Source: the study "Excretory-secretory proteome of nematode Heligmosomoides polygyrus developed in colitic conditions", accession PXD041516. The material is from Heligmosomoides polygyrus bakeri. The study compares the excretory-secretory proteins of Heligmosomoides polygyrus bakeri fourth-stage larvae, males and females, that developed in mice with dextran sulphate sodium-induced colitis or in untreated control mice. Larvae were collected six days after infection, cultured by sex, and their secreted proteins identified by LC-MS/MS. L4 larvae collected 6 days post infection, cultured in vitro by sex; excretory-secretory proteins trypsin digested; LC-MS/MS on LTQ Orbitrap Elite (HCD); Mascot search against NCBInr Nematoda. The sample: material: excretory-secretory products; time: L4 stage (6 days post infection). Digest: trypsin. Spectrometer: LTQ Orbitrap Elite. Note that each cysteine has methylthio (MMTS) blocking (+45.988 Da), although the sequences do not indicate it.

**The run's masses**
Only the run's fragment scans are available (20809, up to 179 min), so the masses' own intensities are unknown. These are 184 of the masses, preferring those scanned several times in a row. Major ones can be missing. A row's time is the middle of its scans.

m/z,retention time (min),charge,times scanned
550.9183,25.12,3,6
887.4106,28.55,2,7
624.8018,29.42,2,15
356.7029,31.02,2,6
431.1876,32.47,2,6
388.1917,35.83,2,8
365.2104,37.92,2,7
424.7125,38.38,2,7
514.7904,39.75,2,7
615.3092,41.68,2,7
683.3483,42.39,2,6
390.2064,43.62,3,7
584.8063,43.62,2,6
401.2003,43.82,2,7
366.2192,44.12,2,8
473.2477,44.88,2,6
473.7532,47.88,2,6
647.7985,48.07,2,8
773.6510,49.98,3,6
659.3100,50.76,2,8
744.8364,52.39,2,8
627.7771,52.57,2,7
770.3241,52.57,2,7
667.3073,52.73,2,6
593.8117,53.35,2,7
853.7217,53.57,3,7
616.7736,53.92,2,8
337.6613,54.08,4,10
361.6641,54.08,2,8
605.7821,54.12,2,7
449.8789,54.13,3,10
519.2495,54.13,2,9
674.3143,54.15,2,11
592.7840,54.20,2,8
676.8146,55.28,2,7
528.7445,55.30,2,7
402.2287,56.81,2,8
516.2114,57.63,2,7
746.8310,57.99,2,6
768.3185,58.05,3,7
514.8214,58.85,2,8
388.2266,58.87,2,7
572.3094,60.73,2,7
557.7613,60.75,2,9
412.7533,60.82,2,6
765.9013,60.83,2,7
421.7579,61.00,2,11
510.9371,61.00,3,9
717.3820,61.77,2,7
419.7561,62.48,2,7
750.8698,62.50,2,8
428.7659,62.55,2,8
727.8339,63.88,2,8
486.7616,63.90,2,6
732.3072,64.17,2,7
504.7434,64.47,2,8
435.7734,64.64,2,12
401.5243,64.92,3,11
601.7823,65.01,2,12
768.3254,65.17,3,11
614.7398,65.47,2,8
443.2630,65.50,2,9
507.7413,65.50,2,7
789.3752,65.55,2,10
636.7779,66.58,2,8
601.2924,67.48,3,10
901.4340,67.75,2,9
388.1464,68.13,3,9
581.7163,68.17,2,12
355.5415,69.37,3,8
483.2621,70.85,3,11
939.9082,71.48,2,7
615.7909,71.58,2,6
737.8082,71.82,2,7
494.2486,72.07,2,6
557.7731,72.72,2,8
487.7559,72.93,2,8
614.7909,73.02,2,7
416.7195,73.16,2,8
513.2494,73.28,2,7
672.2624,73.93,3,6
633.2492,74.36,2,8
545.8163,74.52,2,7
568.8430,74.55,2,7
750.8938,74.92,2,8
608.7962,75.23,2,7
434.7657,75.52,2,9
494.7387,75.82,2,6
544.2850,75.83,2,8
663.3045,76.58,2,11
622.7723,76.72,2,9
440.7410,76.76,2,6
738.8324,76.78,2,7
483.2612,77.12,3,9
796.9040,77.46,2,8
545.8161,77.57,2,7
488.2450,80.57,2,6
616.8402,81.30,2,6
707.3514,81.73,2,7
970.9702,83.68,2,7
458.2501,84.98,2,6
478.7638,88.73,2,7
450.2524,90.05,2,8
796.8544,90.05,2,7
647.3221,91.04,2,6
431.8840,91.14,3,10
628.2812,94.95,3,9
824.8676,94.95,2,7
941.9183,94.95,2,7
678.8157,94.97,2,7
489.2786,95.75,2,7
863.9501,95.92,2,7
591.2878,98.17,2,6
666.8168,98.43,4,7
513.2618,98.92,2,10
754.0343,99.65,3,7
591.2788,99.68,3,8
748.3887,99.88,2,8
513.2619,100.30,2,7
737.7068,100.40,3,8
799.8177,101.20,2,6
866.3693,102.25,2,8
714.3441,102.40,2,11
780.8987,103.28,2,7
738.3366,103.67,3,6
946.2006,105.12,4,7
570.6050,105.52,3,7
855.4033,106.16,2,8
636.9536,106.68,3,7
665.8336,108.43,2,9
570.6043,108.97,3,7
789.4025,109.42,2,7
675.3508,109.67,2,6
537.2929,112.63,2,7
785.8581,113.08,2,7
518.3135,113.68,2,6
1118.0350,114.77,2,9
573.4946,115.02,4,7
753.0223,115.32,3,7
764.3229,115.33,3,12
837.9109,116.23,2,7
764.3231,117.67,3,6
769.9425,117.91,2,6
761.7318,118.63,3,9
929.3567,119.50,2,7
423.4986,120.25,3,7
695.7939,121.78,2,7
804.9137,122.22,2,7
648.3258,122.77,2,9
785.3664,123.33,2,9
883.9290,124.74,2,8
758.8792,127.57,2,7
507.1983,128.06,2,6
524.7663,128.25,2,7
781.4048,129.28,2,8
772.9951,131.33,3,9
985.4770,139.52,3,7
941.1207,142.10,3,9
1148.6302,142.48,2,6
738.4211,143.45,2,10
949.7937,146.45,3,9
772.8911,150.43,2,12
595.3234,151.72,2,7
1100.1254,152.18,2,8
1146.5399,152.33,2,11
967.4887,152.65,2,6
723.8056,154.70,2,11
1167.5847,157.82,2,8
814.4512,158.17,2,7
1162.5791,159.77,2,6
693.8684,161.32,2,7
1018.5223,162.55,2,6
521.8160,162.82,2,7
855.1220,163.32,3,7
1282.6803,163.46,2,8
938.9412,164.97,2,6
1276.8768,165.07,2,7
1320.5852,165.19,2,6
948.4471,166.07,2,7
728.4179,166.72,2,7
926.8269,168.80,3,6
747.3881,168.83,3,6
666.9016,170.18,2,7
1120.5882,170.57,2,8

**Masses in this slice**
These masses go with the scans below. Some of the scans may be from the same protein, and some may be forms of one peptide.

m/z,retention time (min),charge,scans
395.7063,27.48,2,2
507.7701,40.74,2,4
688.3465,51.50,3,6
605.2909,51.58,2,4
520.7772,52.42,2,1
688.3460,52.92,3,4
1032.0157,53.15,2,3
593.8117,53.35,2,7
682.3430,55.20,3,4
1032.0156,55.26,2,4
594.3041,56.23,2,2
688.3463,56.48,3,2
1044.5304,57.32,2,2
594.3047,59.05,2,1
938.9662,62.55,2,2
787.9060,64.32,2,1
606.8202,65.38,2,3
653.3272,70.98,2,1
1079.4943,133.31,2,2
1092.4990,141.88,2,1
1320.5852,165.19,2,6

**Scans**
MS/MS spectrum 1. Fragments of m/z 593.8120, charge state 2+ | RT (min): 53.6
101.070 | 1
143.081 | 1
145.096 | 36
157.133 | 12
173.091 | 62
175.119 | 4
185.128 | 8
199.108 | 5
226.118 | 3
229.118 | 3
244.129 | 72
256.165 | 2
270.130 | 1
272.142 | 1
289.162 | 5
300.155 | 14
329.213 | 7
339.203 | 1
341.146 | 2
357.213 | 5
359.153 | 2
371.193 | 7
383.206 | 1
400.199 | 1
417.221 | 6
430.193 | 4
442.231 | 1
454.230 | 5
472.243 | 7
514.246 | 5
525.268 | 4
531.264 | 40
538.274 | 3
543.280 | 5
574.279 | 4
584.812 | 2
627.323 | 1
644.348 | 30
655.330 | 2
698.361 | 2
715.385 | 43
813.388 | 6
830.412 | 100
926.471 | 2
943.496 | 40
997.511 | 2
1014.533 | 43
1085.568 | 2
Best match: TAALDAINQNR
Est. probability: 99%
Protein: SCP domain-containing protein (HPBE_LOCUS4593, A0A183FE39)
Fragment annotation: immonium Q at 101.070 | internal AA at 143.081 | a2 at 145.096 | internal AL-CO at 157.133 | b2 at 173.091 | y1 at 175.119 | internal AL at 185.128 | b3-H2O at 226.118 | internal LD at 229.118 | b3 at 244.129 | internal AAL at 256.165 | y2 at 289.162 | internal ALD at 300.155 | b4-H2O at 339.203 | b4 at 357.213 | internal AALD at 371.193 | y3 at 417.221 | b5-H2O at 454.230 | b5 at 472.243 | b6-H2O at 525.268 | y4 at 531.264 | b6 at 543.280 | prec-H2O^2 at 584.812 | y5-NH3 at 627.323 | y5 at 644.348 | y6-NH3 at 698.361 | y6 at 715.385 | y7-NH3 at 813.388 | y7 at 830.412 | y8-NH3 at 926.471 | y8 at 943.496 | y9-NH3 at 997.511 | y9 at 1014.533 | y10 at 1085.568

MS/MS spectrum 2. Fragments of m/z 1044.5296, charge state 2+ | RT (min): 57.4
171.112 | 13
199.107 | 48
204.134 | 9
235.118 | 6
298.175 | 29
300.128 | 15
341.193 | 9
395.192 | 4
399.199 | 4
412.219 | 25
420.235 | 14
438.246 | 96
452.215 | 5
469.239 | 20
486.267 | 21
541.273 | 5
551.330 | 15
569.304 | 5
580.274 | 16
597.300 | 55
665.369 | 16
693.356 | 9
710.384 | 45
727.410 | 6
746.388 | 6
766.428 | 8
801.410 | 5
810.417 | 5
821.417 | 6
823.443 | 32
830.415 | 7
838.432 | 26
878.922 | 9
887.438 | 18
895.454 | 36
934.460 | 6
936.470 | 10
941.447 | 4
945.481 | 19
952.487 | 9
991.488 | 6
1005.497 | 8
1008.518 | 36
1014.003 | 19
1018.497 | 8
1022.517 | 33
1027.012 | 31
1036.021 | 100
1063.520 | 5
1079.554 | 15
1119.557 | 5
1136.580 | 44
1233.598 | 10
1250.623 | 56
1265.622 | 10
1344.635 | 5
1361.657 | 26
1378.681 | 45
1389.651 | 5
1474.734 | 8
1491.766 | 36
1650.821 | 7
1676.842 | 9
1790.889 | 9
Best match: unidentified

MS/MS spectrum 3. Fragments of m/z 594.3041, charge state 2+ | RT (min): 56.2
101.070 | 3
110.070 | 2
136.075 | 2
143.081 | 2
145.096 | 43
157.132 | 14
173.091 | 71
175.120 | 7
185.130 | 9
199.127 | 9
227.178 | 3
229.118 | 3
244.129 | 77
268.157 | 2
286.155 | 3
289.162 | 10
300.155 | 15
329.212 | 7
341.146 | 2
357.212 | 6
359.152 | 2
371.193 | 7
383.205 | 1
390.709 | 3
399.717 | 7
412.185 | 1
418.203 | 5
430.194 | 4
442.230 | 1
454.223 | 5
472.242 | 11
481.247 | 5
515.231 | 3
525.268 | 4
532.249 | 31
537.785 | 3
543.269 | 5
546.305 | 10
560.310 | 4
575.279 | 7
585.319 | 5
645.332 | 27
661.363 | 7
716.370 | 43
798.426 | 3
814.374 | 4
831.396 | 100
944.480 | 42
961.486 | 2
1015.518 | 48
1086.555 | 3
Relative to scan 1, the neutral mass is about 0.98 Da heavier. Recurring here: that scan's b2, b3, b4, b5, y1 and y2. Shifted by that mass: that scan's y3 to 418.203, y4 to 532.249, y5 to 645.332, y6 to 716.370, y7 to 831.396.
Best match: TAALDAINQ[+0.9840]NR
Est. probability: 95%
Protein: SCP domain-containing protein (HPBE_LOCUS4593, A0A183FE39)
Fragment annotation: internal AA at 143.081 | a2 at 145.096 | internal AL-CO at 157.132 | b2 at 173.091 | y1 at 175.120 | internal AL at 185.130 | internal LD at 229.118 | b3 at 244.129 | y2 at 289.162 | internal ALD at 300.155 | b4 at 357.212 | internal AALD at 371.193 | y3 at 418.203 | b5 at 472.242 | b6-H2O at 525.268 | y4 at 532.249 | y5 at 645.332 | y6 at 716.370 | y7-NH3 at 814.374 | y7 at 831.396 | y8 at 944.480 | y9 at 1015.518 | y10 at 1086.555

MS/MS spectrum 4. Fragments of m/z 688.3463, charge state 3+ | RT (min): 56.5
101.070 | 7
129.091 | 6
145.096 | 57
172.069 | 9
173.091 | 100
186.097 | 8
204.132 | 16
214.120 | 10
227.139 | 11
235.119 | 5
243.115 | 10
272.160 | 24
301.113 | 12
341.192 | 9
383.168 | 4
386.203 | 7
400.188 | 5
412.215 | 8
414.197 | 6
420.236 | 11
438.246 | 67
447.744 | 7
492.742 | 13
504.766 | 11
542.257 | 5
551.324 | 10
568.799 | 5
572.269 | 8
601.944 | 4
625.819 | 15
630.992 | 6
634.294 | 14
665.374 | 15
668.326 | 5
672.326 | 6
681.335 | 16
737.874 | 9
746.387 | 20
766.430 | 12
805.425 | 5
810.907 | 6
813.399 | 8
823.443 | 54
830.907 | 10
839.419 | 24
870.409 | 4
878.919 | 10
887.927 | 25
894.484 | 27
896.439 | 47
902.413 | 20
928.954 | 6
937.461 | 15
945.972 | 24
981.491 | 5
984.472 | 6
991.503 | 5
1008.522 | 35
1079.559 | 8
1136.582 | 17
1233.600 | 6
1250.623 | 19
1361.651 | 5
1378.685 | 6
Best match: TAVNGQ[+0.9840]LQNGANAGTNLPHGK
Est. probability: 98%
Protein: SCP domain-containing protein (HPBE_LOCUS4593, A0A183FE39)
Fragment annotation: immonium Q at 101.070 | a2 at 145.096 | b2 at 173.091 | y2 at 204.132 | internal VN at 214.120 | internal PH at 235.119 | b3 at 272.160 | internal NGQ[+0.9840] at 301.113 | y3 at 341.192 | b4 at 386.203 | internal NGQ[+0.9840]L at 414.197 | y4-H2O at 420.236 | y4 at 438.246 | y9^2 at 447.744 | y10^2 at 504.766 | y5 at 551.324 | y12^2 at 568.799 | b6 at 572.269 | y13^2 at 625.819 | y6 at 665.374 | b7-NH3 at 668.326 | y14-NH3^2 at 681.335 | y15-NH3^2 at 737.874 | y15^2 at 746.387 | y7 at 766.430 | y8-H2O at 805.425 | y16^2 at 810.907 | b8 at 813.399 | y8 at 823.443 | y17-NH3^2 at 830.907 | y17^2 at 839.419 | y18-NH3^2 at 887.927 | y9 at 894.484 | y18^2 at 896.439 | y19-NH3^2 at 937.461 | y19^2 at 945.972 | y20^2 at 981.491 | b10 at 984.472 | y10-NH3 at 991.503 | y10 at 1008.522 | y11 at 1079.559 | y12 at 1136.582 | y13-NH3 at 1233.600 | y13 at 1250.623 | y14-NH3 at 1361.651 | y14 at 1378.685

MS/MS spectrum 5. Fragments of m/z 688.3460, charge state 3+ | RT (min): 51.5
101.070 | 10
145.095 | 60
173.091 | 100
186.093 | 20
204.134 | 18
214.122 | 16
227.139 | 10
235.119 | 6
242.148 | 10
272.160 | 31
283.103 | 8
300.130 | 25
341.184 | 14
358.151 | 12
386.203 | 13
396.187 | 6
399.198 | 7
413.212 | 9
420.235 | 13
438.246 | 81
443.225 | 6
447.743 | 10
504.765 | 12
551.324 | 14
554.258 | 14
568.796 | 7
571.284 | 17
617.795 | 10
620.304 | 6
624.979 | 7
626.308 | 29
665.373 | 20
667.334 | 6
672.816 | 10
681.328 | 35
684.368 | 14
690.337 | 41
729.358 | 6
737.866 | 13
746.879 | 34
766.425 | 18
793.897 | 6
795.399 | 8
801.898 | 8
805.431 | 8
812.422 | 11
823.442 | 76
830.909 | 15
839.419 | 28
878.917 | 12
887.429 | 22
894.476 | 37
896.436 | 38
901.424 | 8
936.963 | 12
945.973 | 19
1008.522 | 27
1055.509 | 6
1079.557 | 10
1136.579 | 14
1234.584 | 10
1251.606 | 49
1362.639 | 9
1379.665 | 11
Same precursor as scan 4, but 5 min earlier. A modification may sit on another residue here, which would move the fragments between the two sites. The peaks in common include scan 4's y10, y10^2, y11, y12, y12^2, y17^2, y18^2 and y19^2.
Best match: TAVNGQLQN[+0.9840]GANAGTNLPHGK
Est. probability: 99%
Protein: SCP domain-containing protein (HPBE_LOCUS4593, A0A183FE39)
Fragment annotation: immonium Q at 101.070 | a2 at 145.095 | b2 at 173.091 | y2 at 204.134 | internal PH at 235.119 | internal QL at 242.148 | b3 at 272.160 | internal NGQ at 300.130 | b4 at 386.203 | internal VNGQ at 399.198 | internal NGQL at 413.212 | y4-H2O at 420.235 | y4 at 438.246 | b5 at 443.225 | y9^2 at 447.743 | y10^2 at 504.765 | b6-NH3 at 554.258 | y12^2 at 568.796 | b6 at 571.284 | y13-NH3^2 at 617.795 | y13^2 at 626.308 | y6 at 665.373 | b7-NH3 at 667.334 | y14-H2O^2 at 681.328 | b7 at 684.368 | y14^2 at 690.337 | y15-H2O^2 at 737.866 | y15^2 at 746.879 | y7 at 766.425 | b8-NH3 at 795.399 | y16-H2O^2 at 801.898 | y8-H2O at 805.431 | b8 at 812.422 | y8 at 823.442 | y17-NH3^2 at 830.909 | y17^2 at 839.419 | y18-H2O^2 at 887.429 | y9 at 894.476 | y18^2 at 896.436 | y19-H2O^2 at 936.963 | y19^2 at 945.973 | y10 at 1008.522 | b11 at 1055.509 | y11 at 1079.557 | y12 at 1136.579 | y13-NH3 at 1234.584 | y13 at 1251.606 | y14-NH3 at 1362.639 | y14 at 1379.665

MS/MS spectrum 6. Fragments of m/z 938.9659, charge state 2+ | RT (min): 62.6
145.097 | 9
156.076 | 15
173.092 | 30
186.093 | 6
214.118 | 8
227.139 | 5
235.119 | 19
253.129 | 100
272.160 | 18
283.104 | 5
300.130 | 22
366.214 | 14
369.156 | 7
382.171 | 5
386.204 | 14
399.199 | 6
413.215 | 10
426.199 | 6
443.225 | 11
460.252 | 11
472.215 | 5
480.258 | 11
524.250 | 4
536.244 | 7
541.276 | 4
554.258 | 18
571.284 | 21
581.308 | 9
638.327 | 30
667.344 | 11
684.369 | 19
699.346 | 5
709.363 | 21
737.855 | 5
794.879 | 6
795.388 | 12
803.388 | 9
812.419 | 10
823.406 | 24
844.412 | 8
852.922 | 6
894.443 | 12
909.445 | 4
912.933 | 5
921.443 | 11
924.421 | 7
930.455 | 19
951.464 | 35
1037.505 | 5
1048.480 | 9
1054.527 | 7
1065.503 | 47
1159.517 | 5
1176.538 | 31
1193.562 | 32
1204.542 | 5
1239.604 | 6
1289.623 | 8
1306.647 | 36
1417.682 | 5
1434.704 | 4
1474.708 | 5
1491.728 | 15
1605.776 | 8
Relative to scan 5, this peptide measures about 186.10 Da lighter. Shared peaks include that scan's b2, b3, b4, b5, b6, b7 and b8. Moved by the same mass, divided by the ion's charge: that scan's y13 to 1065.503 (y11 here), y14 to 1193.562 (y12 here), y18^2 to 803.388 (y16^2 here), y19^2 to 852.922 (y17^2 here).
Best match: TAVNGQLQNGANAGTNLPH
Est. probability: 99%
Protein: SCP domain-containing protein (HPBE_LOCUS4593, A0A183FE39)
Fragment annotation: a2 at 145.097 | y1 at 156.076 | b2 at 173.092 | internal VN at 214.118 | y2-H2O at 235.119 | y2 at 253.129 | b3 at 272.160 | internal NGQ at 300.130 | y3 at 366.214 | b4 at 386.204 | internal VNGQ at 399.199 | internal NGQL at 413.215 | b5-NH3 at 426.199 | b5 at 443.225 | y4 at 480.258 | y11-H2O^2 at 524.250 | b6-NH3 at 554.258 | b6 at 571.284 | y5 at 581.308 | y6 at 638.327 | b7-NH3 at 667.344 | b7 at 684.369 | y7 at 709.363 | y15-NH3^2 at 737.855 | y16-NH3^2 at 794.879 | y16^2 at 803.388 | b8 at 812.419 | y8 at 823.406 | y17-NH3^2 at 844.412 | y17^2 at 852.922 | y9 at 894.443 | b9-NH3 at 909.445 | prec-NH3^2 at 930.455 | y10 at 951.464 | b11-NH3 at 1037.505 | y11-NH3 at 1048.480 | b11 at 1054.527 | y11 at 1065.503 | y12-NH3 at 1176.538 | y12 at 1193.562 | b13 at 1239.604 | y13-NH3 at 1289.623 | y13 at 1306.647 | y14-NH3 at 1417.682 | y14 at 1434.704 | y15-NH3 at 1474.708 | y15 at 1491.728 | y16 at 1605.776

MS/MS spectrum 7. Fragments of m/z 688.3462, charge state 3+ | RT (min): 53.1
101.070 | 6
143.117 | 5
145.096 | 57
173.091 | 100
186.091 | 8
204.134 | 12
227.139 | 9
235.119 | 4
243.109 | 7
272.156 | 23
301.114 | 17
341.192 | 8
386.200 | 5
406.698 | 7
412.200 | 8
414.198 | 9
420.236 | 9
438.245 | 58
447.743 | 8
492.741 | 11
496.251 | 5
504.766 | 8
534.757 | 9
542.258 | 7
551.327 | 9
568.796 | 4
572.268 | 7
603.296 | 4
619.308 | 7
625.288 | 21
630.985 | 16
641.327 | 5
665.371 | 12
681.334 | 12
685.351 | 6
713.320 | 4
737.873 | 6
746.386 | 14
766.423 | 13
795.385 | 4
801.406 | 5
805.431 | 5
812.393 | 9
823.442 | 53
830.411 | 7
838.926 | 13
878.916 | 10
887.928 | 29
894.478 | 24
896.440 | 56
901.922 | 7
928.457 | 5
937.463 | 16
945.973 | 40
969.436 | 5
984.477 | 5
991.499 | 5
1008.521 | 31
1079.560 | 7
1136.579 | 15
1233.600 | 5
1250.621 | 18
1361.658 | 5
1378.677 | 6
Same precursor as scan 4, but 3 min earlier. A modification may sit on another residue here, which would move the fragments between the two sites. Recurring here: scan 4's y11, y12, y12^2, y13, y14, y15^2, y18^2 and y19^2.
Best match: TAVN[+0.9840]GQLQNGANAGTNLPHGK
Est. probability: 98%
Protein: SCP domain-containing protein (HPBE_LOCUS4593, A0A183FE39)
Fragment annotation: immonium Q at 101.070 | a2 at 145.096 | b2 at 173.091 | y2 at 204.134 | internal PH at 235.119 | internal QN at 243.109 | internal N[+0.9840]GQ at 301.114 | y3 at 341.192 | internal GTNL at 386.200 | internal N[+0.9840]GQL at 414.198 | y4-H2O at 420.236 | y4 at 438.245 | y9^2 at 447.743 | y10-NH3^2 at 496.251 | y10^2 at 504.766 | y5 at 551.327 | y12^2 at 568.796 | b6 at 572.268 | y19^3 at 630.985 | y6 at 665.371 | y14-NH3^2 at 681.334 | b7 at 685.351 | y15-NH3^2 at 737.873 | y15^2 at 746.386 | y7 at 766.423 | y16-H2O^2 at 801.406 | y8-H2O at 805.431 | y8 at 823.442 | y17-NH3^2 at 830.411 | y17^2 at 838.926 | y18-NH3^2 at 887.928 | y9 at 894.478 | y18^2 at 896.440 | y19-NH3^2 at 937.463 | y19^2 at 945.973 | b10 at 984.477 | y10-NH3 at 991.499 | y10 at 1008.521 | y11 at 1079.560 | y12 at 1136.579 | y13-NH3 at 1233.600 | y13 at 1250.621 | y14-NH3 at 1361.658 | y14 at 1378.677

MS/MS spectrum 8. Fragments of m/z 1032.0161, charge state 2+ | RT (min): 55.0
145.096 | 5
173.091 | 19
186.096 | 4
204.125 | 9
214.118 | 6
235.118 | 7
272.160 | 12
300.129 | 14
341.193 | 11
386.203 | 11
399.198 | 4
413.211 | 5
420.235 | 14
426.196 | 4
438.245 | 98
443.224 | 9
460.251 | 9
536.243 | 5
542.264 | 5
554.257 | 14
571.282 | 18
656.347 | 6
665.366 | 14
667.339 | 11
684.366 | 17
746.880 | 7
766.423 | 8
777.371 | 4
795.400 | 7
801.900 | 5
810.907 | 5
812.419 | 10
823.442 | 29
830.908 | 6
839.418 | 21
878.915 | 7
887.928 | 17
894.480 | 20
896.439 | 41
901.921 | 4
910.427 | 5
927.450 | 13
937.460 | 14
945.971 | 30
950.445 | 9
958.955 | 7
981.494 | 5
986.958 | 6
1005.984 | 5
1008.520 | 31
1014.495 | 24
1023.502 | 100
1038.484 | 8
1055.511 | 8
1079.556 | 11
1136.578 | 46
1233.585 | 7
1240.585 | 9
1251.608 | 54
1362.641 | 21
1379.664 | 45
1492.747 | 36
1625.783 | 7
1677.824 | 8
The same neutral mass as scan 4, at another charge, but 2 min earlier. A modification may sit on another residue here, which would move the fragments between the two sites. The peaks in common include that scan's y10, y11, y12, y16^2, y17^2, y18^2, y19^2 and y20^2.
Best match: TAVNGQLQN[+0.9840]GANAGTNLPHGK
Est. probability: 99%
Protein: SCP domain-containing protein (HPBE_LOCUS4593, A0A183FE39)
Fragment annotation: a2 at 145.096 | b2 at 173.091 | internal VN at 214.118 | internal PH at 235.118 | b3 at 272.160 | internal NGQ at 300.129 | y3 at 341.193 | b4 at 386.203 | internal VNGQ at 399.198 | internal NGQL at 413.211 | y4-H2O at 420.235 | b5-NH3 at 426.196 | y4 at 438.245 | b5 at 443.224 | b6-NH3 at 554.257 | b6 at 571.282 | y6 at 665.366 | b7-NH3 at 667.339 | b7 at 684.366 | y15^2 at 746.880 | y7 at 766.423 | b8-NH3 at 795.400 | y16-H2O^2 at 801.900 | y16^2 at 810.907 | b8 at 812.419 | y8 at 823.442 | y17-NH3^2 at 830.908 | y17^2 at 839.418 | y18-NH3^2 at 887.928 | y9 at 894.480 | y18^2 at 896.439 | b9-NH3 at 910.427 | b9 at 927.450 | y19-NH3^2 at 937.460 | y19^2 at 945.971 | b20-NH3^2 at 950.445 | b20^2 at 958.955 | y20^2 at 981.494 | y10 at 1008.520 | prec-NH3^2 at 1023.502 | b11-NH3 at 1038.484 | b11 at 1055.511 | y11 at 1079.556 | y12 at 1136.578 | y13-H2O at 1233.585 | b13 at 1240.585 | y13 at 1251.608 | y14-NH3 at 1362.641 | y14 at 1379.664 | y15 at 1492.747 | b17 at 1625.783 | y17 at 1677.824

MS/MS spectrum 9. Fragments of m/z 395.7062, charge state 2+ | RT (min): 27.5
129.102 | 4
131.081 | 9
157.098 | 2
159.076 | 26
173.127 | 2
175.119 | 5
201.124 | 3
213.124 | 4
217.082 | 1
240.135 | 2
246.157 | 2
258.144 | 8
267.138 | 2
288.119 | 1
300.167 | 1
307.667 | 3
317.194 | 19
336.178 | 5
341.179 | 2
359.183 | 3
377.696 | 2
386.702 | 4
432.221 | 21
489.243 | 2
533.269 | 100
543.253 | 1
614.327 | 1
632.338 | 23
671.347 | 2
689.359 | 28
Best match: TGVTDAAR
Est. probability: 99%
Protein: SCP domain-containing protein (HPBE_LOCUS4593, A0A183FE39)
Fragment annotation: internal GV-CO at 129.102 | a2 at 131.081 | internal GV at 157.098 | b2 at 159.076 | internal VT-CO at 173.127 | y1 at 175.119 | internal VT at 201.124 | internal TD at 217.082 | b3-H2O at 240.135 | y2 at 246.157 | b3 at 258.144 | y5^2 at 267.138 | internal TDA at 288.119 | y3-NH3 at 300.167 | y6-H2O^2 at 307.667 | y3 at 317.194 | y7-H2O^2 at 336.178 | b4-H2O at 341.179 | prec-H2O^2 at 386.702 | y4 at 432.221 | y5 at 533.269 | y6-H2O at 614.327 | y6 at 632.338 | y7-H2O at 671.347 | y7 at 689.359

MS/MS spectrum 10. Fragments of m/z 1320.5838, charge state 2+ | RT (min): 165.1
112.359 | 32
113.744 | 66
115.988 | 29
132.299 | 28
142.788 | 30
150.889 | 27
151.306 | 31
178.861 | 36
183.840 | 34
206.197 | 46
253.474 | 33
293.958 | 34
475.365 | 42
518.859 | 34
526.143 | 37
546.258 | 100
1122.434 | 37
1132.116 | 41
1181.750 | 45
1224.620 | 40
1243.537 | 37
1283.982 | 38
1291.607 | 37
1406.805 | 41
Best match: unassigned

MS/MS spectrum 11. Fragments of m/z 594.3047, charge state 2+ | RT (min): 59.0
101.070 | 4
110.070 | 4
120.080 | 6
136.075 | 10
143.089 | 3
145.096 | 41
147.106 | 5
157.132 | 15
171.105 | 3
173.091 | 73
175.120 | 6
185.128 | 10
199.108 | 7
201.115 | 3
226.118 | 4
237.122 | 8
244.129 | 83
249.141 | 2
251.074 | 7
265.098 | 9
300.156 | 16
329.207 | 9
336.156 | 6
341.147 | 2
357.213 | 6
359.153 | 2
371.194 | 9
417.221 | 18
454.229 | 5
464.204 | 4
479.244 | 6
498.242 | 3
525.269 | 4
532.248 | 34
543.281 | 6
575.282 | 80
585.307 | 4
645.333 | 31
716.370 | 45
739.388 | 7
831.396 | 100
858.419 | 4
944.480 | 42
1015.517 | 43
The same precursor as scan 3, but 3 min later. A modification may sit on another residue here, which would move the fragments between the two sites. Recurring here: scan 3's b4, y1, y4, y5, y6, y7, y8 and y9.
Best match: TAALDAIN[+0.9840]QNR
Est. probability: 95%
Protein: SCP domain-containing protein (HPBE_LOCUS4593, A0A183FE39)
Fragment annotation: immonium Q at 101.070 | a2 at 145.096 | internal AL-CO at 157.132 | b2 at 173.091 | y1 at 175.120 | internal AL at 185.128 | b3-H2O at 226.118 | b3 at 244.129 | internal ALD at 300.156 | b4 at 357.213 | internal AALD at 371.194 | y3 at 417.221 | b5-H2O at 454.229 | b6-H2O at 525.269 | y4 at 532.248 | b6 at 543.281 | y5 at 645.333 | y6 at 716.370 | y7 at 831.396 | y8 at 944.480 | y9 at 1015.517

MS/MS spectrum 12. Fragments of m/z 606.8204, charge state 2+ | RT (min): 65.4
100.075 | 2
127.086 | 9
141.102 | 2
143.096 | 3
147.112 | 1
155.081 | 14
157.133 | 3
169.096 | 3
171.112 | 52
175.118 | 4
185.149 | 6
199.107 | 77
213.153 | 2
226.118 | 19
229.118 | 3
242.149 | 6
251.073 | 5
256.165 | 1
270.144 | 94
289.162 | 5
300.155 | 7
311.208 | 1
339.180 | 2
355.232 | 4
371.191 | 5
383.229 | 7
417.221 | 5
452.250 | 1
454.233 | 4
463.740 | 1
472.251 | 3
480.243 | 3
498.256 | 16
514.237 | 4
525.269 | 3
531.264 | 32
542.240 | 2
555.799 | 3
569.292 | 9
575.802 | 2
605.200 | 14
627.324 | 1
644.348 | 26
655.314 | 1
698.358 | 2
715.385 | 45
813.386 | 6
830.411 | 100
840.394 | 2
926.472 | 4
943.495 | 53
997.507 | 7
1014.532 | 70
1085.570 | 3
Relative to scan 1, the neutral mass is about 26.02 Da heavier. Recurring here: scan 1's y3, y4, y5, y6, y7, y8, y9 and y10. Shifted by that mass: that scan's b2 to 199.107, b3 to 270.144, b4 to 383.229, b5 to 498.256, b6 to 569.292.
Best match: [+26.0157]-TAALDAINQNR
Est. probability: 85%
Runners-up: something unlisted, probability 15%
Protein: SCP domain-containing protein (HPBE_LOCUS4593, A0A183FE39)
Fragment annotation: a1 at 100.075 | a2 at 171.112 | y1 at 175.118 | b2 at 199.107 | internal LD at 229.118 | a3 at 242.149 | internal AAL at 256.165 | b3 at 270.144 | y2 at 289.162 | internal ALD at 300.155 | a4 at 355.232 | internal AALD at 371.191 | b4 at 383.229 | y3 at 417.221 | y8-NH3^2 at 463.740 | y8^2 at 472.251 | b5-H2O at 480.243 | b5 at 498.256 | y4-NH3 at 514.237 | y4 at 531.264 | b6 at 569.292 | y5-NH3 at 627.324 | y5 at 644.348 | y6-NH3 at 698.358 | y6 at 715.385 | y7-NH3 at 813.386 | y7 at 830.411 | y8-NH3 at 926.472 | y8 at 943.495 | y9-NH3 at 997.507 | y9 at 1014.532 | y10 at 1085.570

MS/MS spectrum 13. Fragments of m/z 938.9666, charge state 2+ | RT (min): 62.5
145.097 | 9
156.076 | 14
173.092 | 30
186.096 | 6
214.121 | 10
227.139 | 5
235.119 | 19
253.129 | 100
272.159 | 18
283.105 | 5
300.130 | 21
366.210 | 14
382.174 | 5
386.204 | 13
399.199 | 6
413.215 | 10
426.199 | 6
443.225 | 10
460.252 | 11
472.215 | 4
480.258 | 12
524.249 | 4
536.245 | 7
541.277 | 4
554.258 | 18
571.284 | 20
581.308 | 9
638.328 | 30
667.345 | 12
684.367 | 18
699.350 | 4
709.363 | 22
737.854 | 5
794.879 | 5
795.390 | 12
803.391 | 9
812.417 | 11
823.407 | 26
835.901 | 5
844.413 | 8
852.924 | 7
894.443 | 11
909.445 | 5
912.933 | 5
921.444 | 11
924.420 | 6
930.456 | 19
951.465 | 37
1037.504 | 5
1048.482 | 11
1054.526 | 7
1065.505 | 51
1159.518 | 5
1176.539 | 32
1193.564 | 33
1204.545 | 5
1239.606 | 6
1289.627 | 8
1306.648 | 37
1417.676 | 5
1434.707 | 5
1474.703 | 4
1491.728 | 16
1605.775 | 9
Same precursor as scan 6 and at about the same time. Recurring here: that scan's y11, y12, y13, y14, y15, y16, y16^2 and y17^2.
Best match: TAVNGQLQNGANAGTNLPH
Est. probability: 99%
Protein: SCP domain-containing protein (HPBE_LOCUS4593, A0A183FE39)
Fragment annotation: a2 at 145.097 | y1 at 156.076 | b2 at 173.092 | y2-H2O at 235.119 | y2 at 253.129 | b3 at 272.159 | internal NGQ at 300.130 | y3 at 366.210 | b4 at 386.204 | internal VNGQ at 399.199 | internal NGQL at 413.215 | b5-NH3 at 426.199 | b5 at 443.225 | y4 at 480.258 | y11-H2O^2 at 524.249 | b6-NH3 at 554.258 | b6 at 571.284 | y5 at 581.308 | y6 at 638.328 | b7-NH3 at 667.345 | b7 at 684.367 | y7 at 709.363 | y15-NH3^2 at 737.854 | y16-NH3^2 at 794.879 | y16^2 at 803.391 | b8 at 812.417 | y8 at 823.407 | y17-NH3^2 at 844.413 | y17^2 at 852.924 | y9 at 894.443 | b9-NH3 at 909.445 | prec-NH3^2 at 930.456 | y10 at 951.465 | b11-NH3 at 1037.504 | y11-NH3 at 1048.482 | b11 at 1054.526 | y11 at 1065.505 | y12-NH3 at 1176.539 | y12 at 1193.564 | b13 at 1239.606 | y13-NH3 at 1289.627 | y13 at 1306.648 | y14-NH3 at 1417.676 | y14 at 1434.707 | y15-NH3 at 1474.703 | y15 at 1491.728 | y16 at 1605.775

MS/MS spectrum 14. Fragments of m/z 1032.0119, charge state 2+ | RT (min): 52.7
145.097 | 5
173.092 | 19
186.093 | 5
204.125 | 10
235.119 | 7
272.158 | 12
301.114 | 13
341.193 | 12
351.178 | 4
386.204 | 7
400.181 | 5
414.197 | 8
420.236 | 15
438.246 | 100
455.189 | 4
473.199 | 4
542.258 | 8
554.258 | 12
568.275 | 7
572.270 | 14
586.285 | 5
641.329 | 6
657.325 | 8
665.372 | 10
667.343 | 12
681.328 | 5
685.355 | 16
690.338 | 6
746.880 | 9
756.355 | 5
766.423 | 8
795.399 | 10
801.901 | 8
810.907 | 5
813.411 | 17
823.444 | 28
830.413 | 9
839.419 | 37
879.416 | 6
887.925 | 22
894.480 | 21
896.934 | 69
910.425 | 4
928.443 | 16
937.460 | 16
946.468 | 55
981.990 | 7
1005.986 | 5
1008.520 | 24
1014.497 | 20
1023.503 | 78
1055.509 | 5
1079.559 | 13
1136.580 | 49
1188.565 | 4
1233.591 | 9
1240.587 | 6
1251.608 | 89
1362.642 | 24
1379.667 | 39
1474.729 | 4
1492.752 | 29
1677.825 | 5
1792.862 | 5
Same neutral mass as scan 5, at another charge. The peaks in common include scan 5's y10, y11, y12, y13, y14, y14^2, y15^2 and y17^2.
Best match: TAVNGQLQN[+0.9840]GANAGTNLPHGK
Est. probability: 95%
Protein: SCP domain-containing protein (HPBE_LOCUS4593, A0A183FE39)
Fragment annotation: a2 at 145.097 | b2 at 173.092 | internal PH at 235.119 | b3 at 272.158 | internal QN[+0.9840]G at 301.114 | y3 at 341.193 | b4 at 386.204 | internal LQN[+0.9840]G at 414.197 | y4-H2O at 420.236 | y4 at 438.246 | b6-NH3 at 554.258 | y6 at 665.372 | b7-NH3 at 667.343 | y14-H2O^2 at 681.328 | y14^2 at 690.338 | y15^2 at 746.880 | y7 at 766.423 | b8-NH3 at 795.399 | y16-H2O^2 at 801.901 | y16^2 at 810.907 | y8 at 823.444 | y17-H2O^2 at 830.413 | y17^2 at 839.419 | y18-NH3^2 at 887.925 | y9 at 894.480 | b9-NH3 at 910.425 | y19-NH3^2 at 937.460 | y10 at 1008.520 | prec-NH3^2 at 1023.503 | b11 at 1055.509 | y11 at 1079.559 | y12 at 1136.580 | y13-H2O at 1233.591 | b13 at 1240.587 | y13 at 1251.608 | y14-NH3 at 1362.642 | y14 at 1379.667 | y15-H2O at 1474.729 | y15 at 1492.752 | y17 at 1677.825

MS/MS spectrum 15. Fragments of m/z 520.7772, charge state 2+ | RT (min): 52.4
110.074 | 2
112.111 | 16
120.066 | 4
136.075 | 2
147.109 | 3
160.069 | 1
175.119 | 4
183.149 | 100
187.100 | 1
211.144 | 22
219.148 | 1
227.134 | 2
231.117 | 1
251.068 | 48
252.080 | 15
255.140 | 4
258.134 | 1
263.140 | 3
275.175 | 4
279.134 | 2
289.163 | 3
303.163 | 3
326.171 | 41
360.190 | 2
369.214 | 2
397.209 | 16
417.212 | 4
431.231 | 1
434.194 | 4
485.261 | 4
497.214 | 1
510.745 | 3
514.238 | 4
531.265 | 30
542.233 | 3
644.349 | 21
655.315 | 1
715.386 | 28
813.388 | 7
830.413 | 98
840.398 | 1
Against scan 12, this peptide measures about 172.09 Da lighter. The peaks in common include that scan's y1, y2, y4, y5, y6 and y7. Moved by the same mass: that scan's b4 to 211.144 (b2 here), b5 to 326.171 (b3 here), b6 to 397.209 (b4 here).
Best match: [+26.0157]-ALDAINQNR
Est. probability: 80%
Runners-up: something unlisted, probability 20%
Protein: SCP domain-containing protein (HPBE_LOCUS4593, A0A183FE39), if the peptide is right
Fragment annotation: y1 at 175.119 | a2 at 183.149 | b2 at 211.144 | y2 at 289.163 | b3 at 326.171 | a4 at 369.214 | b4 at 397.209 | y4-NH3 at 514.238 | y4 at 531.265 | y5 at 644.349 | y6 at 715.386 | y7-NH3 at 813.388 | y7 at 830.413

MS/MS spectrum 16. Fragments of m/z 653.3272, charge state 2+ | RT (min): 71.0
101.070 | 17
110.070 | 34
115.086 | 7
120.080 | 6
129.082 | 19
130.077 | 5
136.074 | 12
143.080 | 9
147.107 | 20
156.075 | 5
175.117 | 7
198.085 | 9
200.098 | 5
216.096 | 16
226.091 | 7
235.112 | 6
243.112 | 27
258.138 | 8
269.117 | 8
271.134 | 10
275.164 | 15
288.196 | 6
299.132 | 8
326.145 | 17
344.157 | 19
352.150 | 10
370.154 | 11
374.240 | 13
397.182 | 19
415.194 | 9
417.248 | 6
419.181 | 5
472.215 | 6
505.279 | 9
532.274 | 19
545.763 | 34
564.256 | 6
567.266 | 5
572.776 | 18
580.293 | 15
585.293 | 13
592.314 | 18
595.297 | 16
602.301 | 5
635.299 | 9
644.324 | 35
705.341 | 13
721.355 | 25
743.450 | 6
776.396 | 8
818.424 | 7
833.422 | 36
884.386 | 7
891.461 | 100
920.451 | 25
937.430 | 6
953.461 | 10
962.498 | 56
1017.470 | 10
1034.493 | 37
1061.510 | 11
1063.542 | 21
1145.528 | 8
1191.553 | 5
Best match: GANTAGLESMVQK
Est. probability: 99%
Protein: Thioredoxin (HPBE_LOCUS14639, A0A183G0L0)
Fragment annotation: a2 at 101.070 | b3 at 243.112 | b4-H2O at 326.145 | b4 at 344.157 | y3 at 374.240 | b5-H2O at 397.182 | b5 at 415.194 | b6 at 472.215 | y4 at 505.279 | y10^2 at 532.274 | y11-H2O^2 at 580.293 | y5 at 592.314 | prec-H2O^2 at 644.324 | y6 at 721.355 | y8 at 891.461 | y9 at 962.498 | y10 at 1063.542

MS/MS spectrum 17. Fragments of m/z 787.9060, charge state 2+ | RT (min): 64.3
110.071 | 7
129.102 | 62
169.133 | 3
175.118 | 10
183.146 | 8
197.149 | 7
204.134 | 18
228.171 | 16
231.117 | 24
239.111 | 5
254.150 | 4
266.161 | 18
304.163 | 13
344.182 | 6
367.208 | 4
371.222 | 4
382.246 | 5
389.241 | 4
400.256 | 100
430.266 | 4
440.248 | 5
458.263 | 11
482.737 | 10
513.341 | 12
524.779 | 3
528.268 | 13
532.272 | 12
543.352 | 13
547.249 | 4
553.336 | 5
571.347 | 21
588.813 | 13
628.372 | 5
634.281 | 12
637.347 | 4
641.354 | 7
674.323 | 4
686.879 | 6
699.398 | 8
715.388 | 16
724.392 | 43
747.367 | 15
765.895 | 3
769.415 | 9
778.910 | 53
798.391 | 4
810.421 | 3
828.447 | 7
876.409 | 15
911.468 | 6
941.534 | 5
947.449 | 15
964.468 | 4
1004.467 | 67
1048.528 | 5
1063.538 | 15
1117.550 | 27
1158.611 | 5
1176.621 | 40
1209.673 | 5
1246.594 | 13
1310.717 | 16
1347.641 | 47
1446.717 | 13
Best match: KVTELGAELSNEER
Est. probability: 99%
Protein: 14_3_3 domain-containing protein (HPBE_LOCUS13761, A0A183FYM3)
Fragment annotation: y1 at 175.118 | b2 at 228.171 | y2 at 304.163 | internal TEL at 344.182 | a4 at 430.266 | b4-H2O at 440.248 | b4 at 458.263 | a5 at 543.352 | y4 at 547.249 | b5-H2O at 553.336 | b5 at 571.347 | b6 at 628.372 | y5 at 634.281 | y12^2 at 674.323 | b7 at 699.398 | y6 at 747.367 | prec-H2O^2 at 778.910 | b8 at 828.447 | y7 at 876.409 | b9 at 941.534 | y8 at 947.449 | y9 at 1004.467 | y10 at 1117.550 | y11 at 1246.594 | y12 at 1347.641 | y13 at 1446.717

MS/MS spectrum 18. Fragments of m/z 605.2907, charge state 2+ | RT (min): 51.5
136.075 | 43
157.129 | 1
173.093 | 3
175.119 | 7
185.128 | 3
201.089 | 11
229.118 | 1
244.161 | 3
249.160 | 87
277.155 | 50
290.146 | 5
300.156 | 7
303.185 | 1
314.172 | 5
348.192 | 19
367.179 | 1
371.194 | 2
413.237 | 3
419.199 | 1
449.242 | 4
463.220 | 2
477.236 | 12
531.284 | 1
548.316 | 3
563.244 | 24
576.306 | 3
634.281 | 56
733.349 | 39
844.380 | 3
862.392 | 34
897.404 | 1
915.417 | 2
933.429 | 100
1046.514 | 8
Best match: YLAEVASGEDR
Est. probability: 99%
Protein: 14_3_3 domain-containing protein (HPBE_LOCUS13761, A0A183FYM3)
Fragment annotation: immonium Y at 136.075 | internal AE-CO at 173.093 | y1 at 175.119 | internal LA at 185.128 | internal AE at 201.089 | internal EV at 229.118 | a2 at 249.160 | b2 at 277.155 | y2 at 290.146 | internal AEV at 300.156 | internal LAE at 314.172 | b3 at 348.192 | y7^2 at 367.179 | internal AEVA at 371.194 | internal LAEV at 413.237 | a4 at 449.242 | b4 at 477.236 | y5 at 563.244 | b5 at 576.306 | y6 at 634.281 | y7 at 733.349 | y8-H2O at 844.380 | y8 at 862.392 | y9-H2O at 915.417 | y9 at 933.429 | y10 at 1046.514

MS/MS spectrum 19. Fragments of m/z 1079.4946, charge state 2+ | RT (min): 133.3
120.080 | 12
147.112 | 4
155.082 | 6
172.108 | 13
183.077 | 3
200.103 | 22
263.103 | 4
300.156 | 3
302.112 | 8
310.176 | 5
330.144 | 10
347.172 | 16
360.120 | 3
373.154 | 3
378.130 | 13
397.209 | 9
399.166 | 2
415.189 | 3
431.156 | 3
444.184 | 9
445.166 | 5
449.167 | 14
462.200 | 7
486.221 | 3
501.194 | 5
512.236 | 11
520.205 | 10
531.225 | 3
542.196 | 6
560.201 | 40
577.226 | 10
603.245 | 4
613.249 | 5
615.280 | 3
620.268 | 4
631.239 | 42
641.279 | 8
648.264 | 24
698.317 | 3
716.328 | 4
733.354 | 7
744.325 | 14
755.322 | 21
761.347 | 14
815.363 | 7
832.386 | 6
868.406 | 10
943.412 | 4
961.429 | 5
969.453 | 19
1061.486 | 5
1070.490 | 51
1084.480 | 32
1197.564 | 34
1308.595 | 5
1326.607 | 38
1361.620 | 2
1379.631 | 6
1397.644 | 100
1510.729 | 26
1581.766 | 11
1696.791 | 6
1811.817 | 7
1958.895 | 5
Best match: QAFDDAIAELDTLNEDSYK
Est. probability: 99%
Protein: 14_3_3 domain-containing protein (HPBE_LOCUS13761, A0A183FYM3)
Fragment annotation: immonium F at 120.080 | y1 at 147.112 | a2 at 172.108 | b2-NH3 at 183.077 | b2 at 200.103 | internal FD at 263.103 | internal DAI at 300.156 | y2 at 310.176 | b3-NH3 at 330.144 | b3 at 347.172 | internal FDD at 378.130 | y3 at 397.209 | b4-H2O at 444.184 | internal AFDD at 449.167 | b4 at 462.200 | y4 at 512.236 | b5-NH3 at 560.201 | b5 at 577.226 | a6 at 620.268 | b6-NH3 at 631.239 | y5 at 641.279 | b6 at 648.264 | a7 at 733.354 | b7-NH3 at 744.325 | y6 at 755.322 | b7 at 761.347 | b8-NH3 at 815.363 | b8 at 832.386 | y7 at 868.406 | b9-H2O at 943.412 | b9 at 961.429 | y8 at 969.453 | prec-H2O^2 at 1070.490 | y9 at 1084.480 | y10 at 1197.564 | y11-H2O at 1308.595 | y11 at 1326.607 | y12-H2O at 1379.631 | y12 at 1397.644 | y13 at 1510.729 | y14 at 1581.766 | y15 at 1696.791 | y16 at 1811.817 | y17 at 1958.895

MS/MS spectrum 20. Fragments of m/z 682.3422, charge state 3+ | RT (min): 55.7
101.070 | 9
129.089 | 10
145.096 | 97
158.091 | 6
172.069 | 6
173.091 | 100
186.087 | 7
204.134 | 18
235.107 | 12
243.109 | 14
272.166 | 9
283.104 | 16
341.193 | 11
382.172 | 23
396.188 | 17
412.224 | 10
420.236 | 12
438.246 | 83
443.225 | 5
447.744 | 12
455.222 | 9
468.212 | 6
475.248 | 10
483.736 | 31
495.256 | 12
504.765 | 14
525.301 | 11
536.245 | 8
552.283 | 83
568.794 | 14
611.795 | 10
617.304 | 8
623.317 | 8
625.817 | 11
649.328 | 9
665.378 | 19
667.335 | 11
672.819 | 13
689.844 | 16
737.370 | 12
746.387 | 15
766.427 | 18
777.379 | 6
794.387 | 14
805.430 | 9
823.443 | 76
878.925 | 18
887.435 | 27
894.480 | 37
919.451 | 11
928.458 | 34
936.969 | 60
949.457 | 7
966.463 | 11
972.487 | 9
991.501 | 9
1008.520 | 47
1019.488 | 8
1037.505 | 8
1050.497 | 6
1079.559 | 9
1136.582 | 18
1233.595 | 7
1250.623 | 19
Compared with scan 14, this peptide measures about 18.00 Da lighter. Shared peaks include that scan's y4, y6, y7, y8, y9, y10, y11 and y12. Shifted by that mass: that scan's b11 to 1037.505.
Best match: TAVNGQ[-17.0265]LQNGANAGTNLPHGK
Est. probability: 60%
Runners-up: TAVN[-17.0265]GQLQNGANAGTNLPHGK, probability 15%; something unlisted, probability 25%
The peaks do not settle the modification site.
Protein: SCP domain-containing protein (HPBE_LOCUS4593, A0A183FE39), if the peptide is right
Fragment annotation, assuming the first: immonium Q at 101.070 | a2 at 145.096 | internal AN-CO at 158.091 | b2 at 173.091 | internal AN at 186.087 | y2 at 204.134 | internal QN at 243.109 | internal NGQ[-17.0265] at 283.104 | y3 at 341.193 | internal VNGQ[-17.0265] at 382.172 | internal NGQ[-17.0265]L at 396.188 | y8^2 at 412.224 | y4-H2O at 420.236 | y4 at 438.246 | b5 at 443.225 | y9^2 at 447.744 | y10^2 at 504.765 | b6-H2O at 536.245 | y12^2 at 568.794 | y13-NH3^2 at 617.304 | y13^2 at 625.817 | b7-H2O at 649.328 | y6 at 665.378 | b7 at 667.335 | y14^2 at 689.844 | y15^2 at 746.387 | y7 at 766.427 | y8-H2O at 805.430 | y8 at 823.443 | y18-NH3^2 at 878.925 | y18^2 at 887.435 | y9 at 894.480 | y19-NH3^2 at 928.458 | y19^2 at 936.969 | b10 at 966.463 | y20^2 at 972.487 | y10-NH3 at 991.501 | y10 at 1008.520 | b11-H2O at 1019.488 | b11 at 1037.505 | y11 at 1079.559 | y12 at 1136.582 | y13-NH3 at 1233.595 | y13 at 1250.623

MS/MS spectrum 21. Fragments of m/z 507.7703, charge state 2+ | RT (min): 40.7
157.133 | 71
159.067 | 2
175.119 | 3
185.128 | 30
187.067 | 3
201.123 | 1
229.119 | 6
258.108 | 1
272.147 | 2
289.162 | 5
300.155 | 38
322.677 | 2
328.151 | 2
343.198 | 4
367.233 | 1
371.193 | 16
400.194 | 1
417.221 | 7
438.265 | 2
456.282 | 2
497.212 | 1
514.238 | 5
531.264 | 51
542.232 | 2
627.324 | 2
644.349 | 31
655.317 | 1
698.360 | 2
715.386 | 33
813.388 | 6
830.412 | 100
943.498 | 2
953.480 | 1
Relative to scan 1, the neutral mass is about 172.08 Da lighter. Recurring here: that scan's y1, y2, y3, y4, y5, y6, y7 and y8. Shifted by that mass: that scan's b4 to 185.128 (b2 here), b5 to 300.155 (b3 here), b6 to 371.193 (b4 here).
Best match: ALDAINQNR
Est. probability: 99%
Protein: SCP domain-containing protein (HPBE_LOCUS4593, A0A183FE39)
Fragment annotation: a2 at 157.133 | y1 at 175.119 | b2 at 185.128 | internal LD-CO at 201.123 | internal LD at 229.119 | y2 at 289.162 | b3 at 300.155 | y5^2 at 322.677 | a4 at 343.198 | b4 at 371.193 | y3-NH3 at 400.194 | y3 at 417.221 | y4-NH3 at 514.238 | y4 at 531.264 | y5-NH3 at 627.324 | y5 at 644.349 | y6-NH3 at 698.360 | y6 at 715.386 | y7-NH3 at 813.388 | y7 at 830.412 | y8 at 943.498

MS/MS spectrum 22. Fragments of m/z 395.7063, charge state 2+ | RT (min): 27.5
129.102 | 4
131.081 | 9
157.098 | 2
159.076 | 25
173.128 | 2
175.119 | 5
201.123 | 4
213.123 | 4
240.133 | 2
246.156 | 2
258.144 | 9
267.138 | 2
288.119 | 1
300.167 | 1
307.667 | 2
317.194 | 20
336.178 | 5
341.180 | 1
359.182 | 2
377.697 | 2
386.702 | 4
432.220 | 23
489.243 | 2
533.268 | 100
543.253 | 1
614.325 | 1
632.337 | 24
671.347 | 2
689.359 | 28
The same precursor as scan 9 and at about the same time. Shared peaks include scan 9's y1, y2, y3, y4, y5, y5^2, y6 and y7.
Best match: TGVTDAAR
Est. probability: 99%
Protein: SCP domain-containing protein (HPBE_LOCUS4593, A0A183FE39)
Fragment annotation: internal GV-CO at 129.102 | a2 at 131.081 | internal GV at 157.098 | b2 at 159.076 | internal VT-CO at 173.128 | y1 at 175.119 | internal VT at 201.123 | b3-H2O at 240.133 | y2 at 246.156 | b3 at 258.144 | y5^2 at 267.138 | internal TDA at 288.119 | y3-NH3 at 300.167 | y6-H2O^2 at 307.667 | y3 at 317.194 | y7-H2O^2 at 336.178 | b4-H2O at 341.180 | prec-H2O^2 at 386.702 | y4 at 432.220 | y5 at 533.268 | y6-H2O at 614.325 | y6 at 632.337 | y7-H2O at 671.347 | y7 at 689.359

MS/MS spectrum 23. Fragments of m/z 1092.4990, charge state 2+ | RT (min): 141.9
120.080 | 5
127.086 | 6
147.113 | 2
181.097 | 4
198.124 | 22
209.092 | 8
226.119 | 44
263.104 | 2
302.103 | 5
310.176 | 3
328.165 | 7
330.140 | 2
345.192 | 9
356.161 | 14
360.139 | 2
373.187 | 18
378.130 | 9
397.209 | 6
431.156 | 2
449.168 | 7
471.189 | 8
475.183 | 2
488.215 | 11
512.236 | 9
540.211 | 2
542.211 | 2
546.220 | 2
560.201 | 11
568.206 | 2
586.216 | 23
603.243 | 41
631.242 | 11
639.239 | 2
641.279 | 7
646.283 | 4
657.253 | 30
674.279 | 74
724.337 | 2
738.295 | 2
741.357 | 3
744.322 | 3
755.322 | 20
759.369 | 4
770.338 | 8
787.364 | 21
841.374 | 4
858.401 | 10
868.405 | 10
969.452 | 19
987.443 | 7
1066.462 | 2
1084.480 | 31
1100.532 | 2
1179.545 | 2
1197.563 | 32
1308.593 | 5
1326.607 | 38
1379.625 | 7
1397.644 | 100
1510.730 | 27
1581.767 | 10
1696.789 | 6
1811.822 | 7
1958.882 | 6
Against scan 19, this peptide measures about 26.01 Da heavier. Recurring here: scan 19's y10, y11, y12, y13, y14, y15, y16 and y17. Moved by the same mass: scan 19's b2 to 226.119, b3 to 373.187, b4 to 488.215, b5 to 603.243, b6 to 674.279.
Best match: [+26.0157]-QAFDDAIAELDTLNEDSYK
Est. probability: 80%
Runners-up: something unlisted, probability 20%
Protein: 14_3_3 domain-containing protein (HPBE_LOCUS13761, A0A183FYM3), if the peptide is right
Fragment annotation: immonium F at 120.080 | a1 at 127.086 | y1 at 147.113 | a2 at 198.124 | b2-NH3 at 209.092 | b2 at 226.119 | internal FD at 263.104 | y2 at 310.176 | a3 at 345.192 | b3-NH3 at 356.161 | b3 at 373.187 | internal FDD at 378.130 | y3 at 397.209 | internal AFDD at 449.168 | b4-NH3 at 471.189 | b4 at 488.215 | y4 at 512.236 | b5-NH3 at 586.216 | b5 at 603.243 | y5 at 641.279 | a6 at 646.283 | b6-NH3 at 657.253 | b6 at 674.279 | y6-NH3 at 738.295 | y6 at 755.322 | a7 at 759.369 | b7-NH3 at 770.338 | b7 at 787.364 | b8-NH3 at 841.374 | b8 at 858.401 | y7 at 868.405 | y8 at 969.452 | b9 at 987.443 | y9-H2O at 1066.462 | y9 at 1084.480 | b10 at 1100.532 | y10-H2O at 1179.545 | y10 at 1197.563 | y11-H2O at 1308.593 | y11 at 1326.607 | y12-H2O at 1379.625 | y12 at 1397.644 | y13 at 1510.730 | y14 at 1581.767 | y15 at 1696.789 | y16 at 1811.822 | y17 at 1958.882

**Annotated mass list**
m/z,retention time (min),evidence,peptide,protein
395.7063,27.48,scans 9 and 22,TGVTDAAR,SCP domain-containing protein (A0A183FE39)
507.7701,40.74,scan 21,ALDAINQNR,SCP domain-containing protein (A0A183FE39)
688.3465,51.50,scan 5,TAVNGQLQN[+0.9840]GANAGTNLPHGK,SCP domain-containing protein (A0A183FE39)
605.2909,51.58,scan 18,YLAEVASGEDR,14_3_3 domain-containing protein (A0A183FYM3)
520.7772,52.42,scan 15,[+26.0157]-ALDAINQNR (uncertain),"SCP domain-containing protein (A0A183FE39), if the peptide is right"
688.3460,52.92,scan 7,TAVN[+0.9840]GQLQNGANAGTNLPHGK,SCP domain-containing protein (A0A183FE39)
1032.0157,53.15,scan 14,TAVNGQLQN[+0.9840]GANAGTNLPHGK,SCP domain-containing protein (A0A183FE39)
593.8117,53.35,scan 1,TAALDAINQNR,SCP domain-containing protein (A0A183FE39)
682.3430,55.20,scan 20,TAVNGQ[-17.0265]LQNGANAGTNLPHGK (uncertain),"SCP domain-containing protein (A0A183FE39), if the peptide is right"
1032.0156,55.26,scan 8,TAVNGQLQN[+0.9840]GANAGTNLPHGK,SCP domain-containing protein (A0A183FE39)
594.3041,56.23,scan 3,TAALDAINQ[+0.9840]NR,SCP domain-containing protein (A0A183FE39)
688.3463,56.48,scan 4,TAVNGQ[+0.9840]LQNGANAGTNLPHGK,SCP domain-containing protein (A0A183FE39)
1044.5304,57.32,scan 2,unknown,-
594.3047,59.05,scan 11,TAALDAIN[+0.9840]QNR,SCP domain-containing protein (A0A183FE39)
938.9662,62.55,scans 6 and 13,TAVNGQLQNGANAGTNLPH,SCP domain-containing protein (A0A183FE39)
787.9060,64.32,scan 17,KVTELGAELSNEER,14_3_3 domain-containing protein (A0A183FYM3)
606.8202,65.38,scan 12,[+26.0157]-TAALDAINQNR,SCP domain-containing protein (A0A183FE39)
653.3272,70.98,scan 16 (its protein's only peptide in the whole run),GANTAGLESMVQK,Thioredoxin (A0A183G0L0) (rests on one peptide)
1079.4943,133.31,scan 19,QAFDDAIAELDTLNEDSYK,14_3_3 domain-containing protein (A0A183FYM3)
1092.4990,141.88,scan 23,[+26.0157]-QAFDDAIAELDTLNEDSYK (uncertain),"14_3_3 domain-containing protein (A0A183FYM3), if the peptide is right"
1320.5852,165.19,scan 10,unknown,-

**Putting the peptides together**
- Scans 1, 3, 4, 5, 6, 7, 8, 9, 11, 12, 13, 14, 21 and 22: 5 peptides of SCP domain-containing protein (HPBE_LOCUS4593, A0A183FE39). These scans cover residues 13-31 and 33-53 of its 449 residues. Scans 15 and 20 may belong here too.
- Scans 17, 18 and 19: 3 peptides of 14_3_3 domain-containing protein (HPBE_LOCUS13761, A0A183FYM3). These scans cover residues 30-43, 130-140 and 196-214 of its 249 residues. Scan 23 may belong here too.